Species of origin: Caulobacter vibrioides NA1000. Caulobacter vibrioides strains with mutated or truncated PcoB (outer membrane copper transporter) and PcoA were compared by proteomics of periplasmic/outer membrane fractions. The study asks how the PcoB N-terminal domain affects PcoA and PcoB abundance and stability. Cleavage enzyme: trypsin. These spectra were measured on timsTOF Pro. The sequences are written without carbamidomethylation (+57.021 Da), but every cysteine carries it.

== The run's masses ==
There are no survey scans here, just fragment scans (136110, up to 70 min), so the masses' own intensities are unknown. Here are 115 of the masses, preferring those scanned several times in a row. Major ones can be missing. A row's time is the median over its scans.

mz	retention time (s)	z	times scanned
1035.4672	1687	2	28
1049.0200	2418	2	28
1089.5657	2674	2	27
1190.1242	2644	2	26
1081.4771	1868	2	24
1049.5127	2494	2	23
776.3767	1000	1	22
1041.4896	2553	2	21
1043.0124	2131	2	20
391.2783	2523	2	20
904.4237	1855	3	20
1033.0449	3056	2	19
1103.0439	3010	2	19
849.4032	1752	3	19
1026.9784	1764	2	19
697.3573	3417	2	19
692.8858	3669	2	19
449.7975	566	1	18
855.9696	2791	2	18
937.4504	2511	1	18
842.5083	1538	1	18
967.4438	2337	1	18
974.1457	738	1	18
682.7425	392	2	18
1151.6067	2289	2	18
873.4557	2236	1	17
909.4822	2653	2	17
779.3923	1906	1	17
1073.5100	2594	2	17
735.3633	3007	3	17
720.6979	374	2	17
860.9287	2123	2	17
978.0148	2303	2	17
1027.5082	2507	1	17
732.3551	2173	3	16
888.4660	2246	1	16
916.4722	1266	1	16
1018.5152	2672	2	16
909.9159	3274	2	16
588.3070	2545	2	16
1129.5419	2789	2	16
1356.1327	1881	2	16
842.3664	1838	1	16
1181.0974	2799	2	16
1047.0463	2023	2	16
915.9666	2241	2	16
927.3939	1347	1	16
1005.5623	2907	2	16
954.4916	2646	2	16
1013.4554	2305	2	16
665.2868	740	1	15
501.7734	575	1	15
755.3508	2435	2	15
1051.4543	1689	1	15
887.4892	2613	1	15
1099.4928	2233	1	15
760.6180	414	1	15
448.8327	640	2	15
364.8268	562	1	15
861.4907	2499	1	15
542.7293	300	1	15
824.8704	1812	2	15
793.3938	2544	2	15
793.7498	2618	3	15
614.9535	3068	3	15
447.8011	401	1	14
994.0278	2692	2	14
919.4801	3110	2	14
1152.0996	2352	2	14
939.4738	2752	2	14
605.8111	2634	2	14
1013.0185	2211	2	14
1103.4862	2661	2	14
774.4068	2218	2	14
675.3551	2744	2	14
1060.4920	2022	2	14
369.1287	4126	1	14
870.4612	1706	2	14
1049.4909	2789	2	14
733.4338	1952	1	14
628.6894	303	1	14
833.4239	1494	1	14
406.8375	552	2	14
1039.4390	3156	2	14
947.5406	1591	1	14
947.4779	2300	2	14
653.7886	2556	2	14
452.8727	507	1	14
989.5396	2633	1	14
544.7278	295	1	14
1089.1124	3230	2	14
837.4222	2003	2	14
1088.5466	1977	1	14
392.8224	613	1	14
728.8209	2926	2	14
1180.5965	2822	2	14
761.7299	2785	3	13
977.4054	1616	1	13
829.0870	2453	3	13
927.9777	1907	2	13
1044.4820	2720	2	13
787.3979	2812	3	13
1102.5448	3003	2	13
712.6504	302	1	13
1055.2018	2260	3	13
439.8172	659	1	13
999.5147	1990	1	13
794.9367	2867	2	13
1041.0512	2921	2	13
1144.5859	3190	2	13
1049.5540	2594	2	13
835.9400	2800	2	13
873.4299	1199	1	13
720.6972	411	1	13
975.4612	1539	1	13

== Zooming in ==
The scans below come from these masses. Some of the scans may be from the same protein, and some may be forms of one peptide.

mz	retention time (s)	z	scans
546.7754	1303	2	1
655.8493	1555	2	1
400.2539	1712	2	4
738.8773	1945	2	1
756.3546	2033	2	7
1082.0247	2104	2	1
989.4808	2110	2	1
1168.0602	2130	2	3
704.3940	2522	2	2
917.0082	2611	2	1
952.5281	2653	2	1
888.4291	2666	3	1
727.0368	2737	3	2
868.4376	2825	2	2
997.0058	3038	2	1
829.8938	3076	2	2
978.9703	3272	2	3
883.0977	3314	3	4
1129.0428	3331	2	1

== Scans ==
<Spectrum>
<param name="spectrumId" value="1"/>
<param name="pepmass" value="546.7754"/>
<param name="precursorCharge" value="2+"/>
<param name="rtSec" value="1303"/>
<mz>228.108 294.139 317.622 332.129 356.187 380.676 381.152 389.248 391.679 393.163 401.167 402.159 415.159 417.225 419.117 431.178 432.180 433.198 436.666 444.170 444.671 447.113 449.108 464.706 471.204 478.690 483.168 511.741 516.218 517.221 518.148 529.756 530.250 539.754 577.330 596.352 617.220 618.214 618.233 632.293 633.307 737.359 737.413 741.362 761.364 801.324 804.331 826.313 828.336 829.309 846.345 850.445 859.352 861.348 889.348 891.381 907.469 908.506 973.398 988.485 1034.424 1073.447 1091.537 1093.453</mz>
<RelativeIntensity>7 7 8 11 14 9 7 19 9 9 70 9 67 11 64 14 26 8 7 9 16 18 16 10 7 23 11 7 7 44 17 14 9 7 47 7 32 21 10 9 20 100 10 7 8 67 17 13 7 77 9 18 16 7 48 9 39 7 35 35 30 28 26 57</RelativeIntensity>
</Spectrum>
Fragment assignments:
356.187 b4
389.248 y3
516.218 b5
577.330 y5
737.359 y6
850.445 y7
907.469 y8
Suggested sequence: NAGICSTITR
Conf.: 99%
Other contenders: nothing close
Source protein: TonB-dependent outer membrane receptor ChvT (chvT, A0A0H3CCA6)

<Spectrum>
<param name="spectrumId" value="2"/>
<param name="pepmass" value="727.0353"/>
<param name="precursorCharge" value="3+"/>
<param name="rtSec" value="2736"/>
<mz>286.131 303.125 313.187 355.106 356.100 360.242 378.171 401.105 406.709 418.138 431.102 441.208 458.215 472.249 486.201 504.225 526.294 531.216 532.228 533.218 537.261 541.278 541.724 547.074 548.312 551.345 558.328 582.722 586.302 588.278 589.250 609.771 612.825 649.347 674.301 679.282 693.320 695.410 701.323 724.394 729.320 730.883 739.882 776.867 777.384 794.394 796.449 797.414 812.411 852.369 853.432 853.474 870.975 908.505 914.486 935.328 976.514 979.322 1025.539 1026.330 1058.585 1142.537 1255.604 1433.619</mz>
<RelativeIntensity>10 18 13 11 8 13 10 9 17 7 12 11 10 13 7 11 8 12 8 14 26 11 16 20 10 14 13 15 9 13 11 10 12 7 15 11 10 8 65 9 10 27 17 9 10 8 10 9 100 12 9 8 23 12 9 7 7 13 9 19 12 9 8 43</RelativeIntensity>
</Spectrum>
Fragment assignments:
313.187 internal AALG
401.105 b4-NH3
406.709 y8++
418.138 b4
441.208 internal PAGTN
531.216 b5
548.312 y6
649.347 y7
701.323 b7
730.883 y15-H2O++
739.882 y15++
794.394 y8-H2O
796.449 y16++
812.411 y8
908.505 y19-NH3++
Suggested sequence: N[+0.9840]CAALGIPAGTNIIYTSSVAGK
Conf.: 85%
Other contenders: nothing close
Source protein: TonB-dependent outer membrane receptor ChvT (chvT, A0A0H3CCA6)

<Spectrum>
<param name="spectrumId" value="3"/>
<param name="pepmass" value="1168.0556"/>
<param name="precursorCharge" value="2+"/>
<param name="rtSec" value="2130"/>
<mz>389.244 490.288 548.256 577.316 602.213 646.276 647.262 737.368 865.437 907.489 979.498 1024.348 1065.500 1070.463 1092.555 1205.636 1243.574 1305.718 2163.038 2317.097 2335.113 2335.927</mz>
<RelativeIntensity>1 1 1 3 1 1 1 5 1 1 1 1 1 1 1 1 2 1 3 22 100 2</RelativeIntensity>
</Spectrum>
Fragment assignments:
389.244 y3
737.368 y6
1092.555 y10
1205.636 y11
1243.574 b12
2163.038 y20
2335.113 p
Suggested sequence: TAANQCVNGDVLNAGICSTITR
Conf.: 60%
Other contenders: nothing close
Source protein: TonB-dependent outer membrane receptor ChvT (chvT, A0A0H3CCA6), if the peptide is right

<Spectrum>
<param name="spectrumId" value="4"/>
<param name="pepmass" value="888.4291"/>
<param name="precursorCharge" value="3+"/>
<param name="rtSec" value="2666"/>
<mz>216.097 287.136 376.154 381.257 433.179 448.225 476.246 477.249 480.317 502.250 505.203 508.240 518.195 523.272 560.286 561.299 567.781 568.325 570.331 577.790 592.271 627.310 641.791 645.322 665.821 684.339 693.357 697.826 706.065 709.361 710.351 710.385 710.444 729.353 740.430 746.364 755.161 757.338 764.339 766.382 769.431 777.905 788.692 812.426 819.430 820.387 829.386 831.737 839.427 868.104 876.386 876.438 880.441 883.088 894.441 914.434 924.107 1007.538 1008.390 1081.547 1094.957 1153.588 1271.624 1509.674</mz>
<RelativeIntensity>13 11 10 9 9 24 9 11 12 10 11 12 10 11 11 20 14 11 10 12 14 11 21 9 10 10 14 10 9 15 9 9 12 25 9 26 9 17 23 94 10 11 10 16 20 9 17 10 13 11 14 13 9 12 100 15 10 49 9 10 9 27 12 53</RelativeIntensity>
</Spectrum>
Fragment assignments:
216.097 internal GGT
287.136 internal GGTA
376.154 internal M[+15.9949]ID
523.272 y4
577.790 y10++
627.310 b8-H2O
645.322 b8
709.361 y6
746.364 b9
766.382 y7
876.438 y8-H2O
894.441 y8
1007.538 y9
1509.674 b16
Suggested sequence: IGGTASGTTPAYGM[+15.9949]IDFIQGSVNYAR
Conf.: 90%
Other contenders: nothing close
Source protein: TonB-dependent outer membrane receptor ChvT (chvT, A0A0H3CCA6)

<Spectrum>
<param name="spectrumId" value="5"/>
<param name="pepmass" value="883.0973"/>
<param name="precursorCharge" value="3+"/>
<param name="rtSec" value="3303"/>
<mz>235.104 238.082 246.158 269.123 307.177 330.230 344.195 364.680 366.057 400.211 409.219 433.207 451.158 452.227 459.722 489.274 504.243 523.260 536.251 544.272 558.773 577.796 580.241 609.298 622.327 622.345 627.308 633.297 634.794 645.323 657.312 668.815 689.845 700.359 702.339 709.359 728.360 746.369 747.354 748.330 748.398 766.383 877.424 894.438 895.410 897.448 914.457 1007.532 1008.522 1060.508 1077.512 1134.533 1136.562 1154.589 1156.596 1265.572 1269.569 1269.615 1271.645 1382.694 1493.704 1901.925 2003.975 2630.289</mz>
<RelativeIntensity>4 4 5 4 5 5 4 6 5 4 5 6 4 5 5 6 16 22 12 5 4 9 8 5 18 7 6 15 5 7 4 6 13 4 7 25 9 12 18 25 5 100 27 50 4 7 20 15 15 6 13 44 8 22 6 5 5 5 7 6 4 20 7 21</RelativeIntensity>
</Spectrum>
Relative to scan 4, this peptide measures about 16.00 Da lighter. Shared peaks include that scan's b8, b9, y4, y6, y7, y8, y9 and y10++. Moved by the same mass: scan 4's b16 to 1493.704.
Fragment assignments:
246.158 y2
400.211 b5
409.219 y3
433.207 internal TPAY
504.243 internal DFIQ
523.260 y4
544.272 b7
577.796 y10++
622.327 y5
627.308 b8-H2O
645.323 b8
709.359 y6
728.360 b9-H2O
746.369 b9
766.383 y7
877.424 p-NH3+++
894.438 y8
914.457 b11
1007.532 y9
1077.512 b12
1134.533 b13
1136.562 y10-H2O
1154.589 y10
1265.572 b14
1269.615 y11
1382.694 y12
1493.704 b16
1901.925 y17
Suggested sequence: IGGTASGTTPAYGMIDFIQGSVNYAR
Conf.: 99%
Other contenders: nothing close
Source protein: TonB-dependent outer membrane receptor ChvT (chvT, A0A0H3CCA6)

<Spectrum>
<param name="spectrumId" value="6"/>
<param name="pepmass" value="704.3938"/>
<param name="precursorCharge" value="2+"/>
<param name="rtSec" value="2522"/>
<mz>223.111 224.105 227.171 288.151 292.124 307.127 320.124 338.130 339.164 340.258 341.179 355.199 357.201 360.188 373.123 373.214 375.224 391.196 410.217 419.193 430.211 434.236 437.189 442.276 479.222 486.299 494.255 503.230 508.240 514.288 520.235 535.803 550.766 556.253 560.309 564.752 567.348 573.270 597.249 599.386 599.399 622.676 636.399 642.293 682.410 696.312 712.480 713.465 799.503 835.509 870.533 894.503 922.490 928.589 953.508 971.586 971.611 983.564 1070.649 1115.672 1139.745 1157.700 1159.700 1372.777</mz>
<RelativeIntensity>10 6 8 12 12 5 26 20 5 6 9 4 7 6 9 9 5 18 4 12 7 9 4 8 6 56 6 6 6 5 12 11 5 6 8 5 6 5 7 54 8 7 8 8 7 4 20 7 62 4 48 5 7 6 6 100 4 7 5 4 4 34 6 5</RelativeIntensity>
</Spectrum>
Fragment assignments:
223.111 a2
288.151 internal SVT
320.124 b3-H2O
338.130 b3
340.258 internal LII
373.214 y3
419.193 b4-H2O
486.299 y4
520.235 b5-H2O
599.386 y5
696.312 b7
712.480 y6
799.503 y7
870.533 y8
922.490 b9
971.586 y9
1070.649 y10
1157.700 y11
Suggested sequence: SYSVTASLIITPR
Conf.: 99%
Other contenders: nothing close
Source protein: TonB-dependent outer membrane receptor ChvT (chvT, A0A0H3CCA6)

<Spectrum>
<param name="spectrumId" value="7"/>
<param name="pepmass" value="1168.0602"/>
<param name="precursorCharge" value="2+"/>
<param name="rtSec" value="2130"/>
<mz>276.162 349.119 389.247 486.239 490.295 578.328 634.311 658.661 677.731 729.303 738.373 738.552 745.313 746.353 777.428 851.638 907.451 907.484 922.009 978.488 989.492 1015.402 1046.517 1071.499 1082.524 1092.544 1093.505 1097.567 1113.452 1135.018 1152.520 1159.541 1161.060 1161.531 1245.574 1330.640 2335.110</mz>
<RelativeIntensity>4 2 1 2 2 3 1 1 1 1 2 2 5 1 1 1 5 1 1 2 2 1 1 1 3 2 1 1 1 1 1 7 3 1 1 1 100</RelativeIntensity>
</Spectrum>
Fragment assignments:
276.162 y2
389.247 y3
486.239 b5
490.295 y4
745.313 b7
907.451 y8
978.488 y9
989.492 y18++
1046.517 y19++
1092.544 y10
1113.452 b11-NH3
1159.541 p-NH3++
2335.110 p
Suggested sequence: TAANQCVNGDVLNAGICSTITR
Conf.: 90%
Other contenders: nothing close
Source protein: TonB-dependent outer membrane receptor ChvT (chvT, A0A0H3CCA6)

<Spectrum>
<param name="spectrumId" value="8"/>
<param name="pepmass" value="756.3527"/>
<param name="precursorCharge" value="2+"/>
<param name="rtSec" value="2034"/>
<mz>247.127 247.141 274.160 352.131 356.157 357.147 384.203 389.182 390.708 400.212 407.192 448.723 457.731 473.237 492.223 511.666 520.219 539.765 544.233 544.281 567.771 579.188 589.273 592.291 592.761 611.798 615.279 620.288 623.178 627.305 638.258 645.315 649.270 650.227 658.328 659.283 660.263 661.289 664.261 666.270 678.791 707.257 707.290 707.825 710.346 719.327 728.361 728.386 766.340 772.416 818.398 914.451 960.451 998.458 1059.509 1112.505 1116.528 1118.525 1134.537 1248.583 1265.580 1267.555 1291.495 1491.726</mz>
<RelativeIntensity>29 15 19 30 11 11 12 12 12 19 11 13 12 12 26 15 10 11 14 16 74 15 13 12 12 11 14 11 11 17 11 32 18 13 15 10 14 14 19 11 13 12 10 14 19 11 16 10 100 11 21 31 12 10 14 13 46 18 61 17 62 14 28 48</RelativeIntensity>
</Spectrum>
Against scan 5, the neutral mass is about 1135.58 Da lighter. Shared peaks include scan 5's b5, b7, b8, b11, b13 and b14. Moved by the same mass: that scan's y17 to 766.340 (y7 here).
Fragment assignments:
247.127 y2
352.131 internal YGM
389.182 internal PAYG
400.212 b5
520.219 internal PAYGM
544.281 b7
627.305 b8-H2O
645.315 b8
728.361 b9-H2O
766.340 y7
914.451 b11
1059.509 b12-H2O
1112.505 y11
1116.528 b13-H2O
1134.537 b13
1265.580 b14
Suggested sequence: IGGTASGTTPAYGMID
Conf.: 90%
Other contenders: nothing close
Source protein: TonB-dependent outer membrane receptor ChvT (chvT, A0A0H3CCA6)

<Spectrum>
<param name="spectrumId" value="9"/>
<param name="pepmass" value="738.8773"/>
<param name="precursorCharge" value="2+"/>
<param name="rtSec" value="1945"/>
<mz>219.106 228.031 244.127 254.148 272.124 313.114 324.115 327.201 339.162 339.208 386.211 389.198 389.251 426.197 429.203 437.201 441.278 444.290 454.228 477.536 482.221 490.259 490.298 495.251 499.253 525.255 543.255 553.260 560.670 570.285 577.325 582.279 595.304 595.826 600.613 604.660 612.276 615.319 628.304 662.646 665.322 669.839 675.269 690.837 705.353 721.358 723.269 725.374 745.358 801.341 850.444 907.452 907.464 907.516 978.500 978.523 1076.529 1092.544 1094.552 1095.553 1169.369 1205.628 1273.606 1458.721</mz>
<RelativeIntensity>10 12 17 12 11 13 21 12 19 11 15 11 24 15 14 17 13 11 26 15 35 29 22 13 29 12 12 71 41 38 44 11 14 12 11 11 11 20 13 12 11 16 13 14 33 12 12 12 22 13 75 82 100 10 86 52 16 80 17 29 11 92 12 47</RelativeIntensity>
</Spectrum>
Relative to scan 1, the neutral mass is about 384.20 Da heavier. Shared peaks include that scan's y3, y5, y7 and y8.
Fragment assignments:
244.127 a3
272.124 b3
327.201 internal VLN
389.251 y3
482.221 b5-NH3
490.298 y4
499.253 b5
553.260 b6-NH3
570.285 b6
577.325 y5
850.444 y7
907.464 y8
978.500 y9
1092.544 y10
1205.628 y11
Suggested sequence: GDVLNAGICSTITR
Conf.: 99%
Other contenders: nothing close
Source protein: TonB-dependent outer membrane receptor ChvT (chvT, A0A0H3CCA6)

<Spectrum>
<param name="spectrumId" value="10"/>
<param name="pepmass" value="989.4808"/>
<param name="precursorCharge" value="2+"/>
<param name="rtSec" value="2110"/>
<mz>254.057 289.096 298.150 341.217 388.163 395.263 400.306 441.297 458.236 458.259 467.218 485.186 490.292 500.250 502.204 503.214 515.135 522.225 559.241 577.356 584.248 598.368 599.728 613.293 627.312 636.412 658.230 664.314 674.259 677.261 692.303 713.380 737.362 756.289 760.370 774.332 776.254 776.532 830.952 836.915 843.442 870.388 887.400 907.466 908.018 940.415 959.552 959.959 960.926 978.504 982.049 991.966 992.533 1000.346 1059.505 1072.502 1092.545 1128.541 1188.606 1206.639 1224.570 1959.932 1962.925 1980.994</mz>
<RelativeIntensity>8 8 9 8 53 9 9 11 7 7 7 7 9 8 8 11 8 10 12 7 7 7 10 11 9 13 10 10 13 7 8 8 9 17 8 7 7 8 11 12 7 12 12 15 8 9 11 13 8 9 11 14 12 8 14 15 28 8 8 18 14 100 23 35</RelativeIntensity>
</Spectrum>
Against scan 7, this peptide measures about 357.16 Da lighter. Recurring here: scan 7's y4, y8, y9 and y10. Moved by the same mass: that scan's b7 to 388.163 (b3 here).
Fragment assignments:
289.096 b2
388.163 b3
485.186 b4-NH3
490.292 y4
502.204 b4
674.259 b6
737.362 y6
756.289 b7-NH3
836.915 y16-NH3++
907.466 y8
978.504 y9
1092.545 y10
1188.606 y11-NH3
1224.570 b12-NH3
Suggested sequence: QCVNGDVLNAGICSTITR
Conf.: 99%
Other contenders: nothing close
Source protein: TonB-dependent outer membrane receptor ChvT (chvT, A0A0H3CCA6)

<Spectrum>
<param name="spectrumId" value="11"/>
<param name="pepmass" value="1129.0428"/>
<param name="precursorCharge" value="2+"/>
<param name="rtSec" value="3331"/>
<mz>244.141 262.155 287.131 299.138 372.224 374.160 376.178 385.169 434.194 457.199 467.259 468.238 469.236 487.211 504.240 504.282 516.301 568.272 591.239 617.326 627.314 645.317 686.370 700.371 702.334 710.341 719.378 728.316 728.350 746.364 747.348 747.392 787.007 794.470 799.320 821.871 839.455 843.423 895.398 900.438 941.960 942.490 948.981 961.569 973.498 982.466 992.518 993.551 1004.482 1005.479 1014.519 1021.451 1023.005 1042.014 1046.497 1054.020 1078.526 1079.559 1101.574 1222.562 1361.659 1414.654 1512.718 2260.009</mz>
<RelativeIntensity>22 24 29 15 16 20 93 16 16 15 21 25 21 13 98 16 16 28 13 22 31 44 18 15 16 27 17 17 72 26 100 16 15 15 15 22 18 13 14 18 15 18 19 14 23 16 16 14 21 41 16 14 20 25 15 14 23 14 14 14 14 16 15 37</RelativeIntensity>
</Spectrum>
Against scan 5, this peptide measures about 390.20 Da lighter. The peaks in common include that scan's b8 and b9. Shifted by that mass: that scan's y7 to 376.178 (y4 here), y8 to 504.240 (y5 here), y9 to 617.326 (y6 here), y12 to 992.518 (y9 here).
Fragment assignments:
376.178 y4
469.236 b6-H2O
487.211 y5-NH3
504.240 y5
617.326 y6
627.314 b8-H2O
645.317 b8
728.350 b9-H2O
746.364 b9
843.423 b10
992.518 y9
1414.654 y13
Suggested sequence: IGGTASGTTPAYGMIDFIQGSVN
Conf.: 90%
Other contenders: nothing close
Source protein: TonB-dependent outer membrane receptor ChvT (chvT, A0A0H3CCA6)

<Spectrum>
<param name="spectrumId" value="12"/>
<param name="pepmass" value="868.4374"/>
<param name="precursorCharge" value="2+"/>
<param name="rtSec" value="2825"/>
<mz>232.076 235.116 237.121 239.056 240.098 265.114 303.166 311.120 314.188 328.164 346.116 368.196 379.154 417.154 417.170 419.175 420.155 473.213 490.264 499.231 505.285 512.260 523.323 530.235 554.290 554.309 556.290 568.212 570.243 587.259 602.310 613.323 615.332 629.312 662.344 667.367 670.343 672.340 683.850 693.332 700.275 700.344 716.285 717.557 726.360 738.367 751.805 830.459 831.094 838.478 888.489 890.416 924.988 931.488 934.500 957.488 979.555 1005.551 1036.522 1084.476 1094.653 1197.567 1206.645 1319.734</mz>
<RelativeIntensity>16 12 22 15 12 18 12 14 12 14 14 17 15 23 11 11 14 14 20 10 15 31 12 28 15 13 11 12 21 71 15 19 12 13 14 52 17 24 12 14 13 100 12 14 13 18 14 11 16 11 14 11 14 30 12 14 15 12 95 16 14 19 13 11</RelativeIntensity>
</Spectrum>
Fragment assignments:
346.116 b3
417.154 b4
530.235 b5
554.290 internal PAGTNI
570.243 b6-NH3
587.259 b6
693.332 y6-NH3
700.344 b7
1036.522 y10
1206.645 y12
1319.734 y13
Suggested sequence: NCAALGIPAGTNIIYTS
Conf.: 65%
Other contenders: nothing close
Source protein: TonB-dependent outer membrane receptor ChvT (chvT, A0A0H3CCA6), if the peptide is right

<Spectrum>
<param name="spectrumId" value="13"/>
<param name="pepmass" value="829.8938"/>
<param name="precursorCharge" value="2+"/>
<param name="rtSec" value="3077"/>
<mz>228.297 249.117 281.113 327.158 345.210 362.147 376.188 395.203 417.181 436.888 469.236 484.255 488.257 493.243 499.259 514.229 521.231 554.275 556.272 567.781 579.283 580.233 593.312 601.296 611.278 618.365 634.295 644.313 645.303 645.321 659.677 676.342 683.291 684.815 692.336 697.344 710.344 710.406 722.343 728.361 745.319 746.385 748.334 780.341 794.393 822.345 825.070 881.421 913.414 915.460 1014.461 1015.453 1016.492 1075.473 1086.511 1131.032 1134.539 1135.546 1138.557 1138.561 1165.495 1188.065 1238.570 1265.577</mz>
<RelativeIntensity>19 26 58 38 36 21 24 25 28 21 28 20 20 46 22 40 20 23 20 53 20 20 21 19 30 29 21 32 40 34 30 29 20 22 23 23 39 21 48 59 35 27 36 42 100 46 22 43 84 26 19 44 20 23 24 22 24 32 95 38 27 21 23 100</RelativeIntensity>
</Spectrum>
Compared with scan 8, the neutral mass is about 147.08 Da heavier. Shared peaks include that scan's b8, b13 and b14. Moved by the same mass: scan 8's y7 to 913.414 (y8 here).
Fragment assignments:
281.113 y2
376.188 y3-H2O
417.181 internal GMID
469.236 b6-H2O
645.321 b8
728.361 b9-H2O
745.319 y6
913.414 y8
1014.461 y9
1134.539 b13
1135.546 b13 isotope
1265.577 b14
Suggested sequence: IGGTASGTTPAYGMIDF
Conf.: 90%
Other contenders: nothing close
Source protein: TonB-dependent outer membrane receptor ChvT (chvT, A0A0H3CCA6)

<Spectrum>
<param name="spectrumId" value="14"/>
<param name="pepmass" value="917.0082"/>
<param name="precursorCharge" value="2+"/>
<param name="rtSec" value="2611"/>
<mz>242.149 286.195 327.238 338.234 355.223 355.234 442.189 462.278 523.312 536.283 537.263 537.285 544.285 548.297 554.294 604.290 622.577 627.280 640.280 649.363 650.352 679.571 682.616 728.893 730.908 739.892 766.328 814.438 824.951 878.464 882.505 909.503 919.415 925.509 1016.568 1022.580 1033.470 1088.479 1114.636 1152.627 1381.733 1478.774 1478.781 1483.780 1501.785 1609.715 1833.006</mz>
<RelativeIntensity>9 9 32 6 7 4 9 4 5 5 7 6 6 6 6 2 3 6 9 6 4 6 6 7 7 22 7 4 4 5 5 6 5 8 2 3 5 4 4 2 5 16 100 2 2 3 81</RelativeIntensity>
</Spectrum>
Fragment assignments:
242.149 b3
327.238 a4
355.234 b4
548.297 y6
554.294 internal PAGTNI
649.363 y7
739.892 y15++
824.951 y17++
925.509 y9
1152.627 y11
1381.733 y14
1478.781 y15
1833.006 p
Suggested sequence: ALGIPAGTNIIYTSSVAGK
Conf.: 90%
Other contenders: nothing close
Source protein: TonB-dependent outer membrane receptor ChvT (chvT, A0A0H3CCA6)

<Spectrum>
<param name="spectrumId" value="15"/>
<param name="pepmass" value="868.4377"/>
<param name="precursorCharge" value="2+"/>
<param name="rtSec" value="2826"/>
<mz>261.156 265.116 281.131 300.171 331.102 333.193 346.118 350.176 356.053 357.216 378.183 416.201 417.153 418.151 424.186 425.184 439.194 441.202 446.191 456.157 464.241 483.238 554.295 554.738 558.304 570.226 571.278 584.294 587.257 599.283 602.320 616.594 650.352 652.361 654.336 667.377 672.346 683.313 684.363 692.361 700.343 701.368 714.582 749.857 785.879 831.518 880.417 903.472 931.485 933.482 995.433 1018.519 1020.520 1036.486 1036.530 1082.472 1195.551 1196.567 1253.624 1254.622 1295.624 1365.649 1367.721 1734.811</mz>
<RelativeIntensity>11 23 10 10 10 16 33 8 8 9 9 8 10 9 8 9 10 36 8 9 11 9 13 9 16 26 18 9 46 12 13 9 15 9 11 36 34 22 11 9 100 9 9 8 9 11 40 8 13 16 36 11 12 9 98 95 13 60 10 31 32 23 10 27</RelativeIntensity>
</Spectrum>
Fragment assignments:
346.118 b3
417.153 b4
483.238 y4
554.295 internal PAGTNI
570.226 b6-NH3
587.257 b6
672.346 a7
683.313 b7-NH3
692.361 y6-H2O
700.343 b7
1018.519 y10-H2O
1036.530 y10
1253.624 b13
Suggested sequence: NCAALGIPAGTNIIYTS
Conf.: 85%
Other contenders: nothing close
Source protein: TonB-dependent outer membrane receptor ChvT (chvT, A0A0H3CCA6)

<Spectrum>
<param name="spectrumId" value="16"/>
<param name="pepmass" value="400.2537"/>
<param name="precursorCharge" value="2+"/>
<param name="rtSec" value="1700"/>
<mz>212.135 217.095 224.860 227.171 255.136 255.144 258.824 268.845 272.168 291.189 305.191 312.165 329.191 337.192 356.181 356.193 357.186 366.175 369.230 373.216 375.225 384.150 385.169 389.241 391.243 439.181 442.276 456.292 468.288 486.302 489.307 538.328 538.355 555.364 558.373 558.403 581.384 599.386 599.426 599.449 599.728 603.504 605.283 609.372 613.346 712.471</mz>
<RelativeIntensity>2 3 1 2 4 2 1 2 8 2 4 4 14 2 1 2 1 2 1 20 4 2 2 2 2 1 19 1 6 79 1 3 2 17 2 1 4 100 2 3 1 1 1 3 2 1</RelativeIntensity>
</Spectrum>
Relative to scan 6, this peptide measures about 608.28 Da lighter. The peaks in common include that scan's y3, y4, y5 and y6.
Fragment assignments:
255.144 y2-NH3
272.168 y2
291.189 y5-H2O++
356.193 y3-NH3
373.216 y3
391.243 p-H2O++
468.288 y4-H2O
486.302 y4
581.384 y5-H2O
599.386 y5
712.471 y6
Suggested sequence: SLIITPR
Conf.: 99%
Other contenders: nothing close
Source protein: TonB-dependent outer membrane receptor ChvT (chvT, A0A0H3CCA6)

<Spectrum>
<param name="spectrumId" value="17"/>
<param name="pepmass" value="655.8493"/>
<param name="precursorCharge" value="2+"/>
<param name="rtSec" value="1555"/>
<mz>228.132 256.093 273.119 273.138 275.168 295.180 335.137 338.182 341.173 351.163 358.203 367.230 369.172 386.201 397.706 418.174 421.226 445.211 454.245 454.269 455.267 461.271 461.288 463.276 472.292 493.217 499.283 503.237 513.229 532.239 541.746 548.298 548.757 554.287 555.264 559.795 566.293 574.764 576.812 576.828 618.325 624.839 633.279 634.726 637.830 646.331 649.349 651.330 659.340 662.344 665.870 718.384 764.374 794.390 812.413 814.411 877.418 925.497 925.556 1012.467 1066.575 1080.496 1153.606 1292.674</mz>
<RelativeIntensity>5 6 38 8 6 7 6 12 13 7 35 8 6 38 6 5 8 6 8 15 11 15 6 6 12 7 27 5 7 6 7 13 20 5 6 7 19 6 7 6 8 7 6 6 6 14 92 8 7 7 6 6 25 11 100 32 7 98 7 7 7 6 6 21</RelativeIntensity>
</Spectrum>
Against scan 14, the neutral mass is about 522.32 Da lighter. Shared peaks include scan 14's y6, y7 and y9.
Fragment assignments:
228.132 internal NI
256.093 b3-NH3
273.119 b3
275.168 y3
358.203 a4
369.172 b4-NH3
386.201 b4
397.706 y8-H2O++
454.245 y9-H2O++
461.271 y5
499.283 b5
548.298 y6
576.812 y11++
618.325 y12-H2O++
649.349 y7
662.344 b6
794.390 y8-H2O
812.413 y8
925.497 y9
Suggested sequence: GTNIIYTSSVAGK
Conf.: 99%
Other contenders: nothing close
Source protein: TonB-dependent outer membrane receptor ChvT (chvT, A0A0H3CCA6)

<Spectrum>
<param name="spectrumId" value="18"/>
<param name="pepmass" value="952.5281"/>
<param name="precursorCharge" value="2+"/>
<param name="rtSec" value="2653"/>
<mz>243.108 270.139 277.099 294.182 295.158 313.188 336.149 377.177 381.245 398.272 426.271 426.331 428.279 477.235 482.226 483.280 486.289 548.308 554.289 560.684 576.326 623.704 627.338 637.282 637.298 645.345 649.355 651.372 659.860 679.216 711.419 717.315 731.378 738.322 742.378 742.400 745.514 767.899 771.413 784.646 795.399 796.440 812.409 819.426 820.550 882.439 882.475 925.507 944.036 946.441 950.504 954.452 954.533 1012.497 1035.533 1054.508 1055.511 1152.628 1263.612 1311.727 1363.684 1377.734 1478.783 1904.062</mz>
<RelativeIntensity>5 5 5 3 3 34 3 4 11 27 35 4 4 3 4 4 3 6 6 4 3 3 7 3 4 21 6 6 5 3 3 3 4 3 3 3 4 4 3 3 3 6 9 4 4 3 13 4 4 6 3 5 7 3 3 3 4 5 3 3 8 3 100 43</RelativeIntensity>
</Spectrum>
Against scan 14, the neutral mass is about 71.04 Da heavier. The peaks in common include scan 14's y6, y7, y9, y11 and y15. Moved by the same mass: scan 14's b3 to 313.188 (b4 here), b4 to 426.271 (b5 here).
Fragment assignments:
313.188 b4
426.271 b5
548.308 y6
627.338 y12++
649.355 y7
651.372 b8
731.378 y15-NH3++
795.399 y8-NH3
796.440 y16++
812.409 y8
925.507 y9
1152.628 y11
1478.783 y15
1904.062 p
Suggested sequence: AALGIPAGTNIIYTSSVAGK
Conf.: 90%
Other contenders: nothing close
Source protein: TonB-dependent outer membrane receptor ChvT (chvT, A0A0H3CCA6)

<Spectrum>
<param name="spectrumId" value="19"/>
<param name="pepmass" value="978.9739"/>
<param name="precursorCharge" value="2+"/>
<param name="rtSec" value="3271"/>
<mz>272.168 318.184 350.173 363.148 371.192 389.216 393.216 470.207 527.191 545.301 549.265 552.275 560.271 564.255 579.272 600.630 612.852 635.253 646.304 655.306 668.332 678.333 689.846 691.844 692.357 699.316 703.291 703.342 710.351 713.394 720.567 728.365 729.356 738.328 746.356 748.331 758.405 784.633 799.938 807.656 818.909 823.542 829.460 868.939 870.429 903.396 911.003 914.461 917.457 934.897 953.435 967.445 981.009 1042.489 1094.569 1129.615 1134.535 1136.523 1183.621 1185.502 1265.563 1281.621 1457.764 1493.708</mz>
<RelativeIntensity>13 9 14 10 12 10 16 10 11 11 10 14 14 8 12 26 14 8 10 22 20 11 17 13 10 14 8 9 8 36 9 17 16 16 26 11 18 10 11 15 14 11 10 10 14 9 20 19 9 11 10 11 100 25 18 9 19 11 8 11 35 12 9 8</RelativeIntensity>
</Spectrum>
Against scan 13, the neutral mass is about 298.16 Da heavier. Recurring here: that scan's b13 and b14. Moved by the same mass: that scan's y2 to 579.272 (y5 here).
Fragment assignments:
579.272 y5
692.357 y6
728.365 b9-H2O
746.356 b9
914.461 b11
1134.535 b13
1265.563 b14
1493.708 b16
Suggested sequence: IGGTASGTTPAYGMIDFIQG
Conf.: 80%
Other contenders: nothing close
Source protein: TonB-dependent outer membrane receptor ChvT (chvT, A0A0H3CCA6), if the peptide is right

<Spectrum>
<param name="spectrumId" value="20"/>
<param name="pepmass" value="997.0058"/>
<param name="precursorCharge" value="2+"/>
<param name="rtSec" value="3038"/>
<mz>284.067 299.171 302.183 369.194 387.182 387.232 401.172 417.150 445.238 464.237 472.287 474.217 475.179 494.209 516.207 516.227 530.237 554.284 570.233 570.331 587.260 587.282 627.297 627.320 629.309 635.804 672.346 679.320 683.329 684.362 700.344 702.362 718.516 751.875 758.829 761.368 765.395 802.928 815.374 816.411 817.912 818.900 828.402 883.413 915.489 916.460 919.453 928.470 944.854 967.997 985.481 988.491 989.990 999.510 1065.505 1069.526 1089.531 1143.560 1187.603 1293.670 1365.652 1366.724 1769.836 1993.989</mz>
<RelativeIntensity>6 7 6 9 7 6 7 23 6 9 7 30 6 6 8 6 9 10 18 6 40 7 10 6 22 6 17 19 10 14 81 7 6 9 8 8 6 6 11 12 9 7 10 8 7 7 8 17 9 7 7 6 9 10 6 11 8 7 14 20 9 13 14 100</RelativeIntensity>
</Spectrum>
Relative to scan 15, the neutral mass is about 257.14 Da heavier. The peaks in common include that scan's b4, b6 and b7. Moved by the same mass: that scan's y10 to 1293.670 (y13 here).
Fragment assignments:
417.150 b4
464.237 y5
530.237 b5
570.233 b6-NH3
587.260 b6
627.297 y6
672.346 a7
700.344 b7
988.491 p-NH3++
1293.670 y13
1366.724 b14
Suggested sequence: NCAALGIPAGTNIIYTSSVA
Conf.: 90%
Other contenders: nothing close
Source protein: TonB-dependent outer membrane receptor ChvT (chvT, A0A0H3CCA6)

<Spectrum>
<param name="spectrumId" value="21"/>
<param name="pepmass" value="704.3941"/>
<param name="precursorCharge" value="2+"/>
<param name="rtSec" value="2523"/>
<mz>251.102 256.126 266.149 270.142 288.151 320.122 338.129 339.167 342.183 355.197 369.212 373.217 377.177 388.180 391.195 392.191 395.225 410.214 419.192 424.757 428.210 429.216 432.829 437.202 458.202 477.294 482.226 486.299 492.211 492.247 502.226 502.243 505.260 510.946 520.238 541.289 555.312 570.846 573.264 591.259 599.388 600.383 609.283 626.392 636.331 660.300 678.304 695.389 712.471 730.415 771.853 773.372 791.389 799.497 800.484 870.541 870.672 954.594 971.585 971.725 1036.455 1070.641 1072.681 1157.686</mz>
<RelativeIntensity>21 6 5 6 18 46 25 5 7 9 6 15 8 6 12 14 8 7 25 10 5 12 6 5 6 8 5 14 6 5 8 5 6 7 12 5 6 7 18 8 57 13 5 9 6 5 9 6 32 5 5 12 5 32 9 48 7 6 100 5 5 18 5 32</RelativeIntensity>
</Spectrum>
The same precursor as scan 6 and at about the same time. The peaks in common include that scan's y4, y5, y6, y7, y8, y9, y10 and y11.
Fragment assignments:
251.102 b2
320.122 b3-H2O
338.129 b3
373.217 y3
419.192 b4-H2O
437.202 b4
477.294 y9-H2O++
486.299 y4
520.238 b5-H2O
570.846 y11-NH3++
599.388 y5
609.283 b6
678.304 b7-H2O
695.389 p-H2O++
712.471 y6
791.389 b8-H2O
799.497 y7
870.541 y8
971.585 y9
1070.641 y10
1157.686 y11
Suggested sequence: SYSVTASLIITPR
Conf.: 99%
Other contenders: nothing close
Source protein: TonB-dependent outer membrane receptor ChvT (chvT, A0A0H3CCA6)

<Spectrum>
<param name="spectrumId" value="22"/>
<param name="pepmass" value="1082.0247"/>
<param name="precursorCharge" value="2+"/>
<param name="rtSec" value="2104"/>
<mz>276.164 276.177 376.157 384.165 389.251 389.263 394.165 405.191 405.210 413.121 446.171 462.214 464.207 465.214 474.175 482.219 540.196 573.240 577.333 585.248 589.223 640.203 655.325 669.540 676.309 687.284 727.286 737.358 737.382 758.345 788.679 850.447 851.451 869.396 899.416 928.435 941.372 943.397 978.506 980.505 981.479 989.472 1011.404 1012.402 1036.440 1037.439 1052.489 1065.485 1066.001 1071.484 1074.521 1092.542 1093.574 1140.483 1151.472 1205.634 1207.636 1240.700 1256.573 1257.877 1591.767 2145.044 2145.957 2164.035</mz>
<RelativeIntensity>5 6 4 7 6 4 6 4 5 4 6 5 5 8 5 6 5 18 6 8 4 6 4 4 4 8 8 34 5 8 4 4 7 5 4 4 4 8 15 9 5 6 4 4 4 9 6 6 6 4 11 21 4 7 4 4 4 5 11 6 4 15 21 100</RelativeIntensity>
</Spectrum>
Against scan 7, this peptide measures about 172.07 Da lighter. Shared peaks include that scan's y2, y3, y9, y10 and y18++. Moved by the same mass: that scan's b7 to 573.240 (b5 here).
Fragment assignments:
276.164 y2
389.251 y3
474.175 b4
573.240 b5
577.333 y5
687.284 b6
727.286 b7-NH3
737.358 y6
850.447 y7
941.372 b9-NH3
978.506 y9
989.472 y18++
1071.484 b10
1074.521 y10-H2O
1092.542 y10
1205.634 y11
1256.573 b12
Suggested sequence: ANQCVNGDVLNAGICSTITR
Conf.: 90%
Other contenders: nothing close
Source protein: TonB-dependent outer membrane receptor ChvT (chvT, A0A0H3CCA6)

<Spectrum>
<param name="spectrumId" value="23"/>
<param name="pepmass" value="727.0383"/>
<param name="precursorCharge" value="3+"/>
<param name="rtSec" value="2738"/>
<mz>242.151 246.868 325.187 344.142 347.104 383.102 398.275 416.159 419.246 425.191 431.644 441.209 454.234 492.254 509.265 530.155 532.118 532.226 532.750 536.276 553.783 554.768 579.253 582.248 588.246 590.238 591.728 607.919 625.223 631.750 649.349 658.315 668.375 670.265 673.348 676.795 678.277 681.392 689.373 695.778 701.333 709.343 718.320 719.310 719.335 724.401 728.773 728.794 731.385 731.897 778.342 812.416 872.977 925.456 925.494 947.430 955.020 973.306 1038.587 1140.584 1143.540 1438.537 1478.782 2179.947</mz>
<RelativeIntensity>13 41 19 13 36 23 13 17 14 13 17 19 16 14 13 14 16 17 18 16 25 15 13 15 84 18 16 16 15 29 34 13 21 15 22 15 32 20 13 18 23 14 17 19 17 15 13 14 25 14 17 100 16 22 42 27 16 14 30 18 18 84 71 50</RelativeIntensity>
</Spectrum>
The same precursor as scan 2 and at about the same time. The peaks in common include scan 2's b7, y7 and y8.
Fragment assignments:
242.151 internal ALG
347.104 b3
441.209 internal PAGTN
588.246 b6
649.349 y7
701.333 b7
731.385 y15-NH3++
812.416 y8
872.977 y18-NH3++
925.494 y9
1038.587 y10
1478.782 y15
Suggested sequence: N[+0.9840]CAALGIPAGTNIIYTSSVAGK
Conf.: 85%
Other contenders: nothing close
Source protein: TonB-dependent outer membrane receptor ChvT (chvT, A0A0H3CCA6)

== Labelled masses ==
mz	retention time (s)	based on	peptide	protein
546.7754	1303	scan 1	NAGICSTITR	chvT
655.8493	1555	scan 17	GTNIIYTSSVAGK	chvT
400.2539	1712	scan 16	SLIITPR	chvT
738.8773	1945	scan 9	GDVLNAGICSTITR	chvT
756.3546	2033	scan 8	IGGTASGTTPAYGMID	chvT
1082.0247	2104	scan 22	ANQCVNGDVLNAGICSTITR	chvT
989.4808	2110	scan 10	QCVNGDVLNAGICSTITR	chvT
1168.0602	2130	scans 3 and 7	TAANQCVNGDVLNAGICSTITR	chvT
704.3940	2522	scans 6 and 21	SYSVTASLIITPR	chvT
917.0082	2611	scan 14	ALGIPAGTNIIYTSSVAGK	chvT
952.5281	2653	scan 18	AALGIPAGTNIIYTSSVAGK	chvT
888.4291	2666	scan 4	IGGTASGTTPAYGM[+15.9949]IDFIQGSVNYAR	chvT
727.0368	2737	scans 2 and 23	N[+0.9840]CAALGIPAGTNIIYTSSVAGK	chvT
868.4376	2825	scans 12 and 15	NCAALGIPAGTNIIYTS	chvT
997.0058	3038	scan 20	NCAALGIPAGTNIIYTSSVA	chvT
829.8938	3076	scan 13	IGGTASGTTPAYGMIDF	chvT
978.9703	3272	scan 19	IGGTASGTTPAYGMIDFIQG (uncertain)	chvT, if the peptide is right
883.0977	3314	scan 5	IGGTASGTTPAYGMIDFIQGSVNYAR	chvT
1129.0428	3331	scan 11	IGGTASGTTPAYGMIDFIQGSVN	chvT

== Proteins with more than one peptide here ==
- Scans 1, 2, 4, 5, 6, 7, 8, 9, 10, 11, 13, 14, 15, 16, 17, 18, 20, 21, 22 and 23: 17 peptides of TonB-dependent outer membrane receptor ChvT (chvT, A0A0H3CCA6). These scans cover residues 798-819, 831-843 and 870-917 of its 1093 residues. Scans 3, 12 and 19 may belong here too.